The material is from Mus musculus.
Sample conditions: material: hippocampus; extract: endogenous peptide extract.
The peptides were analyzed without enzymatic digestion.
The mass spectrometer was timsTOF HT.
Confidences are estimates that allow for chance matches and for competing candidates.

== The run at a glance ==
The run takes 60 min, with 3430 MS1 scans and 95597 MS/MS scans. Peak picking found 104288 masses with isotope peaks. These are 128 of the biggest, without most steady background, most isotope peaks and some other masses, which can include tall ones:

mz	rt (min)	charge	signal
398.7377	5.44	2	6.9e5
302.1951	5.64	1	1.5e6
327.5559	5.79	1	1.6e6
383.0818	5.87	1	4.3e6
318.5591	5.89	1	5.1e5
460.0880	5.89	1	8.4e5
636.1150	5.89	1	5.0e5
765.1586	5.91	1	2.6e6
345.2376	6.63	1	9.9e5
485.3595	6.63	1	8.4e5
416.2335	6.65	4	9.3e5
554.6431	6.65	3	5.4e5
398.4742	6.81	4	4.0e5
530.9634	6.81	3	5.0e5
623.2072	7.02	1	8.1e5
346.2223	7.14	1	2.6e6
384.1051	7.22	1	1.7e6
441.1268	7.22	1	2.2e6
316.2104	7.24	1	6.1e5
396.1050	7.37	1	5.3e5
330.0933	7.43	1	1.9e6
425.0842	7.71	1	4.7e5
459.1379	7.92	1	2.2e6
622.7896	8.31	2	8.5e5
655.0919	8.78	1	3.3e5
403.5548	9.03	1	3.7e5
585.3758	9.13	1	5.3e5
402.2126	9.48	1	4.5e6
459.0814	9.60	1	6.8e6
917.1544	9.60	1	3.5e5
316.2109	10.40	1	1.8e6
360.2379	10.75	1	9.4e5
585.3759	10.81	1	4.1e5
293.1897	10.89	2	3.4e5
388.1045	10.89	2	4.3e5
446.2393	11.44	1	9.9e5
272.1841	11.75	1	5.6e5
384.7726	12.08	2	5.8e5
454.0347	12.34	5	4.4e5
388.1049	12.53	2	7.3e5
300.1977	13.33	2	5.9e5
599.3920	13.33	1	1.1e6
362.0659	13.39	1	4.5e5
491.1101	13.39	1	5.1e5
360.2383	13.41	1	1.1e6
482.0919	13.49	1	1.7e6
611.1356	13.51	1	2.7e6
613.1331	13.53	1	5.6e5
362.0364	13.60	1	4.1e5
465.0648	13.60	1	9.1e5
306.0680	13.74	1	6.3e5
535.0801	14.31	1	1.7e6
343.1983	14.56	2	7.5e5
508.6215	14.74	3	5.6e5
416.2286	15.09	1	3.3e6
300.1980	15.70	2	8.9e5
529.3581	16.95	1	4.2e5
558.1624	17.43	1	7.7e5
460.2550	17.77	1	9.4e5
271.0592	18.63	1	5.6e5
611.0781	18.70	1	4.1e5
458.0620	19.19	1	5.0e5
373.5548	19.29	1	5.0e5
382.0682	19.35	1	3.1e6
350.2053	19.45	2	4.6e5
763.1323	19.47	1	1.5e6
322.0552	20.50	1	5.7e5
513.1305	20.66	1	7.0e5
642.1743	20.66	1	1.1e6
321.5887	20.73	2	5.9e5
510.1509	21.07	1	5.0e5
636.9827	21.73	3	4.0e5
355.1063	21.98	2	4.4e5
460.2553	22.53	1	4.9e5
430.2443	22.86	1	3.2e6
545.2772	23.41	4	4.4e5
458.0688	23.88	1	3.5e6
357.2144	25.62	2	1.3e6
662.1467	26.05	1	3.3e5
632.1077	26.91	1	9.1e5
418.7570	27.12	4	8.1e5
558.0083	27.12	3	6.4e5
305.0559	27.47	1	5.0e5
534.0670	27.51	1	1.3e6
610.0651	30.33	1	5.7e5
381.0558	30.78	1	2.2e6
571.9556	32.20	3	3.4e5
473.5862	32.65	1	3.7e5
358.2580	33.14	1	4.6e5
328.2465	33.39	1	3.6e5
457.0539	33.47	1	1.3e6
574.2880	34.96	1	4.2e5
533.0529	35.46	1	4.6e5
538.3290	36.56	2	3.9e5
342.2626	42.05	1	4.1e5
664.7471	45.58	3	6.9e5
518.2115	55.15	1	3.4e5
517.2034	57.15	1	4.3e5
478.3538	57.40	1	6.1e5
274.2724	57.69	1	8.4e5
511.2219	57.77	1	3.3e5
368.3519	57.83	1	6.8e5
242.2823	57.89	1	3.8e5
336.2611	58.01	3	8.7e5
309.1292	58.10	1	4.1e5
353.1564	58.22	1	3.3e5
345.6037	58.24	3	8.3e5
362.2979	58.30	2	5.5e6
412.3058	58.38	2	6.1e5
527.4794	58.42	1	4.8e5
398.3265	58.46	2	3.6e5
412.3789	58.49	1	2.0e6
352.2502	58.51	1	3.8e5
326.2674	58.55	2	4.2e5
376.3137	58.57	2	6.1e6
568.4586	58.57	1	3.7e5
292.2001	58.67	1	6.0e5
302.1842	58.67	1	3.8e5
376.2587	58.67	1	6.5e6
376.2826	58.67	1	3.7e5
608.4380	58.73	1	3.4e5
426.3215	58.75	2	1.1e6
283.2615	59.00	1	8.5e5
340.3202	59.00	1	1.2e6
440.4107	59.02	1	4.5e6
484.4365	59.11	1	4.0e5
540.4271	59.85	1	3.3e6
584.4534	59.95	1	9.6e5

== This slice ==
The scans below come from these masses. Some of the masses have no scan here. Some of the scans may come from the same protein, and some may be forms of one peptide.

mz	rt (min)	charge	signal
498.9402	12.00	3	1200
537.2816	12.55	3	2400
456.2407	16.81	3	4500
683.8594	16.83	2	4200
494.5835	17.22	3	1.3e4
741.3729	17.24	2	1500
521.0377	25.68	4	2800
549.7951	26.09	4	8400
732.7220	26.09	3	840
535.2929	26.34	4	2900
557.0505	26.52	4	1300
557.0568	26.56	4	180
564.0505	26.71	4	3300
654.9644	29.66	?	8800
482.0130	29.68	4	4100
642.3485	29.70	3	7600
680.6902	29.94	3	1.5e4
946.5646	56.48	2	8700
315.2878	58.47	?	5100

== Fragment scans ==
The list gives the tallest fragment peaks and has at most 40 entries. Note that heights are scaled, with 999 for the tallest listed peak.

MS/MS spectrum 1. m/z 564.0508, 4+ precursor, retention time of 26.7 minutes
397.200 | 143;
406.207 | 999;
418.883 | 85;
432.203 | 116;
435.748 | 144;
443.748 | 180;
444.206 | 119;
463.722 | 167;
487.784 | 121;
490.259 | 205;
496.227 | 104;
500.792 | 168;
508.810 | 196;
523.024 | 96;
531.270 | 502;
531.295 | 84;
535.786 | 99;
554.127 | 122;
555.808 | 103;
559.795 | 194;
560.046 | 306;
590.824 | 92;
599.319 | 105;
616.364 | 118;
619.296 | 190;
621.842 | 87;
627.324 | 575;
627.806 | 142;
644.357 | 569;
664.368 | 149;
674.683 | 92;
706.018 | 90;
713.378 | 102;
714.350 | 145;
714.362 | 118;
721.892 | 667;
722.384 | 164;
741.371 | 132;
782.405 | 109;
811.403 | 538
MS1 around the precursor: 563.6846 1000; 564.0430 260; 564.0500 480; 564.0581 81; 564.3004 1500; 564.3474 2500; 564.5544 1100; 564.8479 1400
Hits: {"GRMSVLKNLQSLDPSHRISD": "confident"}
Interpreted peaks: 406.207 y7++, 721.892 b13++, 627.324 y5, 644.357 b6, 811.403 y7, 531.270 b5, 560.046 prec-NH3++++ M+1, 490.259 y4, 559.795 prec-NH3++++, 619.296 y11-NH3++, 443.748 b8++, 463.722 y8++, 664.368 b12++, 714.350 y6, 397.200 y7-H2O++, 627.806 y11++, 741.371 y13++, 444.206 int QSLD, 432.203 b4, 599.319 b11-NH3++, 555.808 b10-NH3++, 713.378 b13-NH3++

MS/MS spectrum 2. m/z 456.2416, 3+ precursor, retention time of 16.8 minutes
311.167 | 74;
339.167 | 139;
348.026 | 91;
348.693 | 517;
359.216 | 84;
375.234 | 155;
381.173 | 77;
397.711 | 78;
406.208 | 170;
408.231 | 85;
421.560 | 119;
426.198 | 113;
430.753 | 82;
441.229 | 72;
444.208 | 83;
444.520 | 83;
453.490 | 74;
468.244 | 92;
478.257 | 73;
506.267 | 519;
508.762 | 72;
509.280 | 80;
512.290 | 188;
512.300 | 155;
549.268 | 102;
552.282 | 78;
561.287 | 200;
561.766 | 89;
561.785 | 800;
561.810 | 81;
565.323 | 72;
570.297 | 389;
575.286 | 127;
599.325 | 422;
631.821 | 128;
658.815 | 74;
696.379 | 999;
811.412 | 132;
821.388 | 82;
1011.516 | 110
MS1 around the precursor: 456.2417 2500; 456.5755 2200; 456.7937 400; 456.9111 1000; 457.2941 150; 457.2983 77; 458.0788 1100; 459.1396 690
Hits: {"NLQSLDPSHRIS": "confident"}
Interpreted peaks: 696.379 y6, 561.785 y10-NH3++, 506.267 y9++, 348.693 y6++, 599.325 y5, 570.297 y10++, 561.287 y10-H2O++, 512.290 y4, 406.208 y7++, 375.234 y3, 339.167 b3-NH3, 811.412 y7, 426.198 b4-NH3, 1011.516 y9, 444.208 int QSLD

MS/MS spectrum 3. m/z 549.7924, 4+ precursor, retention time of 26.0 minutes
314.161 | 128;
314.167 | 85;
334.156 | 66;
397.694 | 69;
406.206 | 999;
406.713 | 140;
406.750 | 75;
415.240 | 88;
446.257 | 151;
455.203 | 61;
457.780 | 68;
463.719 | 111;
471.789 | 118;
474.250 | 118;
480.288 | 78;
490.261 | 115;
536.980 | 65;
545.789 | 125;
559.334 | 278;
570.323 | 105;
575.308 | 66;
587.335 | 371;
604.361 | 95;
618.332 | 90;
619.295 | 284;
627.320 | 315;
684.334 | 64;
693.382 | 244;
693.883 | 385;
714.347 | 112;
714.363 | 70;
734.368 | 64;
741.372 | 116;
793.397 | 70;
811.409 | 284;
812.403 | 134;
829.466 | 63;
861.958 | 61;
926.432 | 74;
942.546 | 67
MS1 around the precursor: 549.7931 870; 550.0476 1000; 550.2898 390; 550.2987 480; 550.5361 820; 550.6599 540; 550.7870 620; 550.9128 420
Relative to scan 1, this peptide measures about 57.03 Da lighter. Shared peaks include scan 1's y4, y5, y6, y7, y7++, y8++ and y13++. Moved by the same mass, divided by the ion's charge: scan 1's b6 to 587.335 (b5 here), b8++ to 415.240 (b7++ here), b13++ to 693.382 (b12++ here).
Hits: {"RMSVLKNLQSLDPSHRISD": "confident"}
Interpreted peaks: 406.206 y7++, 693.883 b12++ M+1, 587.335 b5, 627.320 y5, 619.295 y11-NH3++, 811.409 y7, 559.334 a5, 693.382 b12++, 446.257 a4, 471.789 b8++, 474.250 b4, 741.372 y13++, 490.261 y4, 714.347 y6, 463.719 y8++, 570.323 b10-H2O++, 415.240 b7++, 314.167 y5++, 926.432 y8, 793.397 y7-H2O, 397.694 y7-NH3++, 942.546 b8, 334.156 y3, 829.466 b7, 455.203 y8-NH3++, 861.958 y15++

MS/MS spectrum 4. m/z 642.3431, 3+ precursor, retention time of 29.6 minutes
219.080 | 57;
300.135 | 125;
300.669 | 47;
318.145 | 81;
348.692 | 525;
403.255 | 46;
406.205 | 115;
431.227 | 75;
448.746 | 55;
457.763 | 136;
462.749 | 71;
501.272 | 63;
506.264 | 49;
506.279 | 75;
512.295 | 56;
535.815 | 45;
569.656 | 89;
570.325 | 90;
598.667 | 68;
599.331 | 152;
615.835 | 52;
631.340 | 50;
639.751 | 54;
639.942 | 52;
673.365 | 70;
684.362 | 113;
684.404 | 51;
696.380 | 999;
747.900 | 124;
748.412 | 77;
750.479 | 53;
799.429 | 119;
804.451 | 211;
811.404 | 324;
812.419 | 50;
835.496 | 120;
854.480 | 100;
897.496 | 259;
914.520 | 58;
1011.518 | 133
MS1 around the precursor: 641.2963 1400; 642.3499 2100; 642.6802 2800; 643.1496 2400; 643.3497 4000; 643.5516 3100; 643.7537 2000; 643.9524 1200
Relative to scan 2, this peptide measures about 558.30 Da heavier. The peaks in common include scan 2's y4, y5, y6, y6++, y7, y7++, y9 and y9++.
Hits: {"MSVLKNLQSLDPSHRIS": "probable"}
Interpreted peaks: 696.380 y6, 348.692 y6++, 811.404 y7, 897.496 y16++, 804.451 y14++, 599.331 y5, 457.763 b8++, 1011.518 y9, 300.135 b3-H2O, 747.900 y13++, 406.205 y7++, 569.656 y15+++, 318.145 b3, 431.227 b4, 462.749 y8++, 673.365 b6, 598.667 y16+++, 501.272 b9++, 914.520 b8, 219.080 b2, 512.295 y4, 506.264 y9++

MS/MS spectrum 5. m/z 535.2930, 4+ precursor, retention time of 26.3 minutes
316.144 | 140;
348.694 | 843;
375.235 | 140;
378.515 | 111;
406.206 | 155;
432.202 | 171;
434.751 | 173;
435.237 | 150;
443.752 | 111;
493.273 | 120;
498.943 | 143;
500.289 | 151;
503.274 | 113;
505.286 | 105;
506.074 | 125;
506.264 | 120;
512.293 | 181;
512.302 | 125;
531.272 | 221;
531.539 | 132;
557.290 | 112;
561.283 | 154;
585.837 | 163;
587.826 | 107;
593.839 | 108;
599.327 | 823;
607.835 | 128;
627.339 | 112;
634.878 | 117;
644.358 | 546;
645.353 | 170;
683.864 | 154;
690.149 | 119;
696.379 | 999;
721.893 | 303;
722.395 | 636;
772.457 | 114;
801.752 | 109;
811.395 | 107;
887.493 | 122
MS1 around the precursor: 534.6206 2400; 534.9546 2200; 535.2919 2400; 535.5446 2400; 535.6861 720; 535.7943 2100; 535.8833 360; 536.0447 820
Compared with scan 1, the neutral mass is about 115.03 Da lighter. Recurring here: that scan's b4, b5, b6, b8++ and b13++. Moved by the same mass, divided by the ion's charge: that scan's y4 to 375.235 (y3 here), y5 to 512.293 (y4 here), y6 to 599.327 (y5 here), y7 to 696.379 (y6 here), y7++ to 348.694 (y6++ here).
Hits: {"GRMSVLKNLQSLDPSHRIS": "confident"}
Interpreted peaks: 696.379 y6, 348.694 y6++, 599.327 y5, 644.358 b6, 721.893 b13++, 531.272 b5, 512.293 y4, 434.751 b8-H2O++, 432.202 b4, 406.206 y7++, 561.283 y10-H2O++, 683.864 y12++, 500.289 b9++, 435.237 b8-NH3++, 498.943 y13+++, 375.235 y3, 607.835 b11++, 506.264 y9++, 772.457 b7, 503.274 a5, 627.339 b6-NH3, 443.752 b8++, 811.395 y7

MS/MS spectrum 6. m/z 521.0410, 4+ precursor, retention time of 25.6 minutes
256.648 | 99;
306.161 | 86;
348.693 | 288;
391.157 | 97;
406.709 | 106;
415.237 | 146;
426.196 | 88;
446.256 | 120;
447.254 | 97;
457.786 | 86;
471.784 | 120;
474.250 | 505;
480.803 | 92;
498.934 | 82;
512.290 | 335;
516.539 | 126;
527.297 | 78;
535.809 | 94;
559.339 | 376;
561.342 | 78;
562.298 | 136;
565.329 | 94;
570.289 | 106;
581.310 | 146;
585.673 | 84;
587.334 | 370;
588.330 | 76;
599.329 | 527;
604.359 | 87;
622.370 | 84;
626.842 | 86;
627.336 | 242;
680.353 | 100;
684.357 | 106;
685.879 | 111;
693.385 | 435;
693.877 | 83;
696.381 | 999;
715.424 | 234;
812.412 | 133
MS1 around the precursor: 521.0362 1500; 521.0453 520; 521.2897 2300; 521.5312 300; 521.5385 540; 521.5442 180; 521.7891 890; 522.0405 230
Against scan 5, the neutral mass is about 57.01 Da lighter. Recurring here: scan 5's y4, y5, y6, y6++ and y13+++. Shifted by that mass, divided by the ion's charge: scan 5's b8++ to 415.237 (b7++ here), b9++ to 471.784 (b8++ here), b13++ to 693.385 (b12++ here).
Hits: {"RMSVLKNLQSLDPSHRIS": "confident"}
Interpreted peaks: 696.381 y6, 599.329 y5, 474.250 b4, 693.385 b12++, 559.339 a5, 587.334 b5, 512.290 y4, 348.693 y6++, 715.424 b6, 415.237 b7++, 581.310 y5-H2O, 516.539 prec-H2O++++, 471.784 b8++, 446.256 a4, 570.289 y10++, 256.648 y4++, 535.809 b9++, 626.842 y11++, 498.934 y13+++, 527.297 b9-NH3++

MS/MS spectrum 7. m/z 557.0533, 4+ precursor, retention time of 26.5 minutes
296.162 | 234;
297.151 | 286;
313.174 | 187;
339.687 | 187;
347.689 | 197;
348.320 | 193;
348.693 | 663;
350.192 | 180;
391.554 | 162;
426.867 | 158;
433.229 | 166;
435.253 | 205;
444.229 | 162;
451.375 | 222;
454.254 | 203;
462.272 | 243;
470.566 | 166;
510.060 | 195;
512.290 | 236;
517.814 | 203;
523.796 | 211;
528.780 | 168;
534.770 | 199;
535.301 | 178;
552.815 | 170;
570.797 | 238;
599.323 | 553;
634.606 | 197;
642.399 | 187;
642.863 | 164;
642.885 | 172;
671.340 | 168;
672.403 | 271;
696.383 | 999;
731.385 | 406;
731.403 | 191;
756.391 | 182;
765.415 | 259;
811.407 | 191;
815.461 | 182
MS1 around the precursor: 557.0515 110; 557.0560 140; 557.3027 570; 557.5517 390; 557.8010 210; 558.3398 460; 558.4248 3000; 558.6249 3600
Against scan 5, this peptide measures about 87.04 Da heavier. Shared peaks include scan 5's y4, y5, y6, y6++ and y7. Moved by the same mass, divided by the ion's charge: scan 5's b6 to 731.385 (b7 here), b13++ to 765.415 (b14++ here).
Hits: {"SGRMSVLKNLQSLDPSHRIS": "probable"}
Interpreted peaks: 696.383 y6, 348.693 y6++, 599.323 y5, 731.385 b7, 765.415 b14++, 512.290 y4, 811.407 y7, 339.687 y6-H2O++, 756.391 b14-H2O++, 535.301 b10-NH3++

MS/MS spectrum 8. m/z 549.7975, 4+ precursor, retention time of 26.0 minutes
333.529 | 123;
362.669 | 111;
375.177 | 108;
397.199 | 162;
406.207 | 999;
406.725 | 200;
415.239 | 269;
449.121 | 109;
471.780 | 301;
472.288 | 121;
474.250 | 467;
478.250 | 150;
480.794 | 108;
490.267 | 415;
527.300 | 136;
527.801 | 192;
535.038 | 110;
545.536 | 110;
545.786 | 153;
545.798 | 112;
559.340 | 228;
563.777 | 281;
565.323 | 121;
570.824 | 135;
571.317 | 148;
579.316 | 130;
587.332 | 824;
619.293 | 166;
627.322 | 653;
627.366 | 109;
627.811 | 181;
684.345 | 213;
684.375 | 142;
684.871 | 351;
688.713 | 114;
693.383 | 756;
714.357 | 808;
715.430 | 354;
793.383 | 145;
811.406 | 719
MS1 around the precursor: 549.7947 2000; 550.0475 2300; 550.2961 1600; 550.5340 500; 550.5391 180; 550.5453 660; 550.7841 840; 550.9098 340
The same precursor as scan 3 and at about the same time. The peaks in common include scan 3's b7++, b8++, b12++, y4, y5, y6, y7 and y7++.
Hits: {"RMSVLKNLQSLDPSHRISD": "confident"}
Interpreted peaks: 406.207 y7++, 587.332 b5, 714.357 y6, 693.383 b12++, 811.406 y7, 627.322 y5, 474.250 b4, 490.267 y4, 715.430 b6, 684.871 b12-NH3++, 471.780 b8++, 563.777 y10++, 415.239 b7++, 559.340 a5, 684.345 y12++, 406.725 b7-NH3++, 627.811 y11++, 619.293 y11-NH3++, 397.199 y7-H2O++, 545.786 prec-NH3++++ M+1, 478.250 int PSHR, 793.383 y7-H2O, 684.375 b12-H2O++, 527.300 b9-NH3++, 570.824 b10-NH3++, 579.316 b10++, 545.536 prec-NH3++++, 627.366 b11-NH3++, 375.177 b3

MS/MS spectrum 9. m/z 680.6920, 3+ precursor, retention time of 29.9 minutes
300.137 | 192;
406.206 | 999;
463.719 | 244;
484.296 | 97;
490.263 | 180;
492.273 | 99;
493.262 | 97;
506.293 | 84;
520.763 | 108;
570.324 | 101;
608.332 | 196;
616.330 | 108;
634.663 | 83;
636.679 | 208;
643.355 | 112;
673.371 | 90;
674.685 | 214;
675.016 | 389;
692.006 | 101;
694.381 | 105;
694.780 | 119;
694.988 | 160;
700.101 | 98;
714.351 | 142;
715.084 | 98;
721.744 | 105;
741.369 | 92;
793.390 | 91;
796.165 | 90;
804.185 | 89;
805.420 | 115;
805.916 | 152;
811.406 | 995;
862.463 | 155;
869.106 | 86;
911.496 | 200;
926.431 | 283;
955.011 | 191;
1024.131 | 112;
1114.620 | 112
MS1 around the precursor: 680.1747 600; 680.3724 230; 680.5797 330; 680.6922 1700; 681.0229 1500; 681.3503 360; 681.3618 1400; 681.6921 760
Against scan 4, this peptide measures about 115.05 Da heavier. Recurring here: scan 4's b6. Shifted by that mass, divided by the ion's charge: that scan's y6++ to 406.206 (y7++ here), y7 to 926.431 (y8 here), y7++ to 463.719 (y8++ here), y13++ to 805.420 (y14++ here), y16++ to 955.011 (y17++ here).
Hits: {"MSVLKNLQSLDPSHRISD": "confident"}
Interpreted peaks: 406.206 y7++, 811.406 y7, 675.016 prec-NH3+++, 926.431 y8, 463.719 y8++, 674.685 prec-H2O+++, 911.496 y16++, 300.137 b3-H2O, 955.011 y17++, 490.263 y4, 805.916 y14++ M+1, 714.351 y6, 805.420 y14++, 1114.620 b10, 492.273 b9-H2O++, 741.369 y13++, 793.390 y7-H2O, 673.371 b6

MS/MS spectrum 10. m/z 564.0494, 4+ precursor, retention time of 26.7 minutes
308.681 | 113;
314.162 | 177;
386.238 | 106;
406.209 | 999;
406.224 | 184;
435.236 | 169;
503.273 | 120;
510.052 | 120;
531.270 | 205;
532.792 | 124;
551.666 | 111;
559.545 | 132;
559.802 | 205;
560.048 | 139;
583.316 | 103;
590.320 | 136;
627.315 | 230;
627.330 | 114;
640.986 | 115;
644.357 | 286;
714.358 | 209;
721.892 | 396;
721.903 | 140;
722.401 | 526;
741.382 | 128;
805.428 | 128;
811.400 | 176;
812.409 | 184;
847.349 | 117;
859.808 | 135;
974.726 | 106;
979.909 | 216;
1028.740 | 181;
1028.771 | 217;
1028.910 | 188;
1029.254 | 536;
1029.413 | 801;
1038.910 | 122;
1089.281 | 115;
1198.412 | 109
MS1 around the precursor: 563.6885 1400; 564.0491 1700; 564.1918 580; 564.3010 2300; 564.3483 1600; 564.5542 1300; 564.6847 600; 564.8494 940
The same precursor as scan 1 and at about the same time. Recurring here: that scan's b5, b6, b13++, y5, y6, y7, y7++ and y13++.
Hits: {"GRMSVLKNLQSLDPSHRISD": "probable"}
Interpreted peaks: 406.209 y7++, 721.892 b13++, 644.357 b6, 627.315 y5, 714.358 y6, 531.270 b5, 559.802 prec-NH3++++, 812.409 y7 M+1, 314.162 y5++, 811.400 y7, 435.236 b8-NH3++, 560.048 prec-NH3++++ M+1, 559.545 prec-H2O++++, 741.382 y13++, 805.428 y14++, 503.273 a5, 627.330 b6-NH3

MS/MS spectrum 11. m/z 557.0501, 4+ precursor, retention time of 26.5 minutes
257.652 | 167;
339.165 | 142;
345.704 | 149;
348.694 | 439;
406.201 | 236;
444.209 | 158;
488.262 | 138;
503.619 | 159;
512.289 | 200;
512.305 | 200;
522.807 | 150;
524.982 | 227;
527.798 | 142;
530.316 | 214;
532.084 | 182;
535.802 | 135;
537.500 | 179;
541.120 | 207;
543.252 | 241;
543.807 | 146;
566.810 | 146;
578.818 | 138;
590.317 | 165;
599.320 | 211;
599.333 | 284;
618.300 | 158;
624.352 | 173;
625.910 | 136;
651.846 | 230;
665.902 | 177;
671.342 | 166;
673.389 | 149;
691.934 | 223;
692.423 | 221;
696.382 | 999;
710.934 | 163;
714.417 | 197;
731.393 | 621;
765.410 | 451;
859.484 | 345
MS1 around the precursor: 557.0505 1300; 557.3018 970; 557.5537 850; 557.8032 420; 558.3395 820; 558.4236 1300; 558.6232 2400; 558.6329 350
Same precursor as scan 7 and at about the same time. Shared peaks include that scan's b7, b14++, y4, y5, y6 and y6++.
Hits: {"SGRMSVLKNLQSLDPSHRIS": "probable"}
Interpreted peaks: 696.382 y6, 731.393 b7, 765.410 b14++, 348.694 y6++, 859.484 b8, 406.201 y7++, 599.320 y5, 512.289 y4, 444.209 int QSLD, 618.300 b6, 543.807 b10++

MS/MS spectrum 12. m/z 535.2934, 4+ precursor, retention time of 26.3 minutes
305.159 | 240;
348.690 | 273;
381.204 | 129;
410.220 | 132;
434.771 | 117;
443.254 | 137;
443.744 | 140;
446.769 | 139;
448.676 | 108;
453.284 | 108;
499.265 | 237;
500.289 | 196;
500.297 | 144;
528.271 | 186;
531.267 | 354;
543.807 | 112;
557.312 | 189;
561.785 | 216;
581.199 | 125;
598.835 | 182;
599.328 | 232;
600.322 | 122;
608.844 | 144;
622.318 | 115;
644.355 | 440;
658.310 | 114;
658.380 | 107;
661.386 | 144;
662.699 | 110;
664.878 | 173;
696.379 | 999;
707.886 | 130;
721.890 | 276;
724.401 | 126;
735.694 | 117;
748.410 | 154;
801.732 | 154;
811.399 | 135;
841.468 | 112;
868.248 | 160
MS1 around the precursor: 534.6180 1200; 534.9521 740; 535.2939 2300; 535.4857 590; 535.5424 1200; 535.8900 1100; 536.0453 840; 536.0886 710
Same precursor as scan 5 and at about the same time. Shared peaks include that scan's b6, b8++, b9++, b13++, y5, y6, y6++ and y7.
Hits: {"GRMSVLKNLQSLDPSHRIS": "probable"}
Interpreted peaks: 696.379 y6, 644.355 b6, 531.267 b5, 721.890 b13++, 348.690 y6++, 599.328 y5, 561.785 y10-NH3++, 500.289 b9++, 598.835 b11-H2O++, 443.744 b8++, 443.254 b12+++, 811.399 y7

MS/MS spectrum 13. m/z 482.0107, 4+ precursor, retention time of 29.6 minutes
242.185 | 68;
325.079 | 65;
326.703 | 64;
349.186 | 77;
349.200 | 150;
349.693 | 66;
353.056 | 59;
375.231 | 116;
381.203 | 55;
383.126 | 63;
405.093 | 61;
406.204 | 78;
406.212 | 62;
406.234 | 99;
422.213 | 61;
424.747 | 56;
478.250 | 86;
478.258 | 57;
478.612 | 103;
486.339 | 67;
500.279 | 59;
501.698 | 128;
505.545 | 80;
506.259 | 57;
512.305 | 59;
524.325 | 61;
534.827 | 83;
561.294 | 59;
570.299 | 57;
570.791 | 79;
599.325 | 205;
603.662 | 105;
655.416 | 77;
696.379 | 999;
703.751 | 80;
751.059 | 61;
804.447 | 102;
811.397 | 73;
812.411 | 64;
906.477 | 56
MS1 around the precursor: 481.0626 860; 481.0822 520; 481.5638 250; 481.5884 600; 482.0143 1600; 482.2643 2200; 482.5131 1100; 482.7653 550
Same neutral mass as scan 4, in a different charge state and at about the same time. The peaks in common include that scan's y5, y6, y7, y7++, y9++ and y14++.
Hits: {"MSVLKNLQSLDPSHRIS": "probable"}
Interpreted peaks: 696.379 y6, 599.325 y5, 375.231 y3, 804.447 y14++, 478.250 int PSHR, 406.204 y7++, 811.397 y7, 242.185 int LK, 561.294 y10-H2O++, 506.259 y9++, 570.299 y10++, 906.477 y8-H2O

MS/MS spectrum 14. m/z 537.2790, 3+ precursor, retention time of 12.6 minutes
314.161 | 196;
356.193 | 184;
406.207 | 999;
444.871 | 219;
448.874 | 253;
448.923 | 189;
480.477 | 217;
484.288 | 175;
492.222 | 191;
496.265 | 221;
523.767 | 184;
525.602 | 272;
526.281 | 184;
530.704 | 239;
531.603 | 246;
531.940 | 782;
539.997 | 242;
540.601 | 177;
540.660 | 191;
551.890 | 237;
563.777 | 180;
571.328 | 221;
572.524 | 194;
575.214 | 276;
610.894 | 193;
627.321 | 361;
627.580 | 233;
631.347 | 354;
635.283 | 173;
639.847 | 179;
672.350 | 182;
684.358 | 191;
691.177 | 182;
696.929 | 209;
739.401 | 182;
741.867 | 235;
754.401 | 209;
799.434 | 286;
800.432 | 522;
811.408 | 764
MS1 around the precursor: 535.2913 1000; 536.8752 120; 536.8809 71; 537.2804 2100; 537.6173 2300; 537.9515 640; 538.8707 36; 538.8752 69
Relative to scan 3, this peptide measures about 586.33 Da lighter. The peaks in common include that scan's y5, y5++, y7 and y7++.
Hits: {"KNLQSLDPSHRISD": "probable"}
Interpreted peaks: 406.207 y7++, 811.408 y7, 627.321 y5, 799.434 b7, 531.603 prec-NH3+++, 571.328 b5, 314.161 y5++, 684.358 y12++, 356.193 int NLQ, 563.777 y10++, 484.288 b4

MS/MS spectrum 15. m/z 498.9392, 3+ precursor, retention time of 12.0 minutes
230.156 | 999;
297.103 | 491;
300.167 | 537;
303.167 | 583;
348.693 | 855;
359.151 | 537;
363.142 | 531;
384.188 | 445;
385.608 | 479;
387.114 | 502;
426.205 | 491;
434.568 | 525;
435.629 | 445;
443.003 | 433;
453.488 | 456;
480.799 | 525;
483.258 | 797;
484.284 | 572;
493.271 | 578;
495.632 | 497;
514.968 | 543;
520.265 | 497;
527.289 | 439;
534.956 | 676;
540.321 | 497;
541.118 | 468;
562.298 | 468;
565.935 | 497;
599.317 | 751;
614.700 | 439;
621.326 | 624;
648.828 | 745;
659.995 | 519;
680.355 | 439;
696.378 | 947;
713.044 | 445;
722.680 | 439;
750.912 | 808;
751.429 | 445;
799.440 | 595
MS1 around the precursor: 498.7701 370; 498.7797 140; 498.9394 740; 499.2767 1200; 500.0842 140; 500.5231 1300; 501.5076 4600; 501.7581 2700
Hits: no peptide assigned

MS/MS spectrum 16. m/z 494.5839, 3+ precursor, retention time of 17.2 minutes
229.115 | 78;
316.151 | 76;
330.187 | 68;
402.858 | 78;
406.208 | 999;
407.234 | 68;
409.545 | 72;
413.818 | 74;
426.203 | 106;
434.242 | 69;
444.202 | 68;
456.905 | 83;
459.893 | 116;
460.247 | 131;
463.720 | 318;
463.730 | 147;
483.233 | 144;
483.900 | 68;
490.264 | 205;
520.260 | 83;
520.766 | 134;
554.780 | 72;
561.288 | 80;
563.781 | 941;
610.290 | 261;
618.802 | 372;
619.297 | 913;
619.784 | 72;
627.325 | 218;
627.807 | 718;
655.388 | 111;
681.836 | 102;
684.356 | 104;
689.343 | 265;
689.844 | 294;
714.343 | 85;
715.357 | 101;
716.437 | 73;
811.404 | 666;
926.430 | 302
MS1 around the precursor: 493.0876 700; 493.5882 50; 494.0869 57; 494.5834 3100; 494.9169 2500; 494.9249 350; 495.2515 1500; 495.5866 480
Relative to scan 2, this peptide measures about 115.03 Da heavier. Shifted by that mass, divided by the ion's charge: scan 2's y3 to 490.264 (y4 here), y4 to 627.325 (y5 here), y5 to 714.343 (y6 here), y6 to 811.404 (y7 here), y6++ to 406.208 (y7++ here).
Hits: {"NLQSLDPSHRISD": "confident"}
Interpreted peaks: 406.208 y7++, 563.781 y10++, 619.297 y11-NH3++, 627.807 y11++, 811.404 y7, 618.802 y11-H2O++, 463.720 y8++, 926.430 y8, 610.290 y5-NH3, 627.325 y5, 490.264 y4, 426.203 b4-NH3, 684.356 y12++, 714.343 y6, 520.260 y9++, 316.151 y3-H2O, 554.780 y10-H2O++

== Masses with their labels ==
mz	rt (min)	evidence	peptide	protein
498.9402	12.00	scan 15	no label	-
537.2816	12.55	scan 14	KNLQSLDPSHRISD	Cck
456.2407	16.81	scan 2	NLQSLDPSHRIS	Cck
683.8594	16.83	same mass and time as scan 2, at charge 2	NLQSLDPSHRIS	Cck
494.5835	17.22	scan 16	NLQSLDPSHRISD	Cck
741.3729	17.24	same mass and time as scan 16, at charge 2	NLQSLDPSHRISD	Cck
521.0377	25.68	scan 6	RMSVLKNLQSLDPSHRIS	Cck
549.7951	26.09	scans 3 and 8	RMSVLKNLQSLDPSHRISD	Cck
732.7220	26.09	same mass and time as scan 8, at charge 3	RMSVLKNLQSLDPSHRISD	Cck
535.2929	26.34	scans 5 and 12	GRMSVLKNLQSLDPSHRIS	Cck
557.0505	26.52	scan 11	SGRMSVLKNLQSLDPSHRIS	Cck
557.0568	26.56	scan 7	SGRMSVLKNLQSLDPSHRIS	Cck
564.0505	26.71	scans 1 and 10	GRMSVLKNLQSLDPSHRISD	Cck
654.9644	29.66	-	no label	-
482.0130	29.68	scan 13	MSVLKNLQSLDPSHRIS	Cck
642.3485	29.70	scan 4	MSVLKNLQSLDPSHRIS	Cck
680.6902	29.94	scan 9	MSVLKNLQSLDPSHRISD	Cck
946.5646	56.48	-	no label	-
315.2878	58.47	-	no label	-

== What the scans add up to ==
- Scans 1, 2, 3, 4, 5, 6, 7, 8, 9, 10, 11, 12, 13, 14 and 16: 10 peptides of Cholecystokinin (Cck, P09240). These scans cover residues 74-94 of its 115 residues.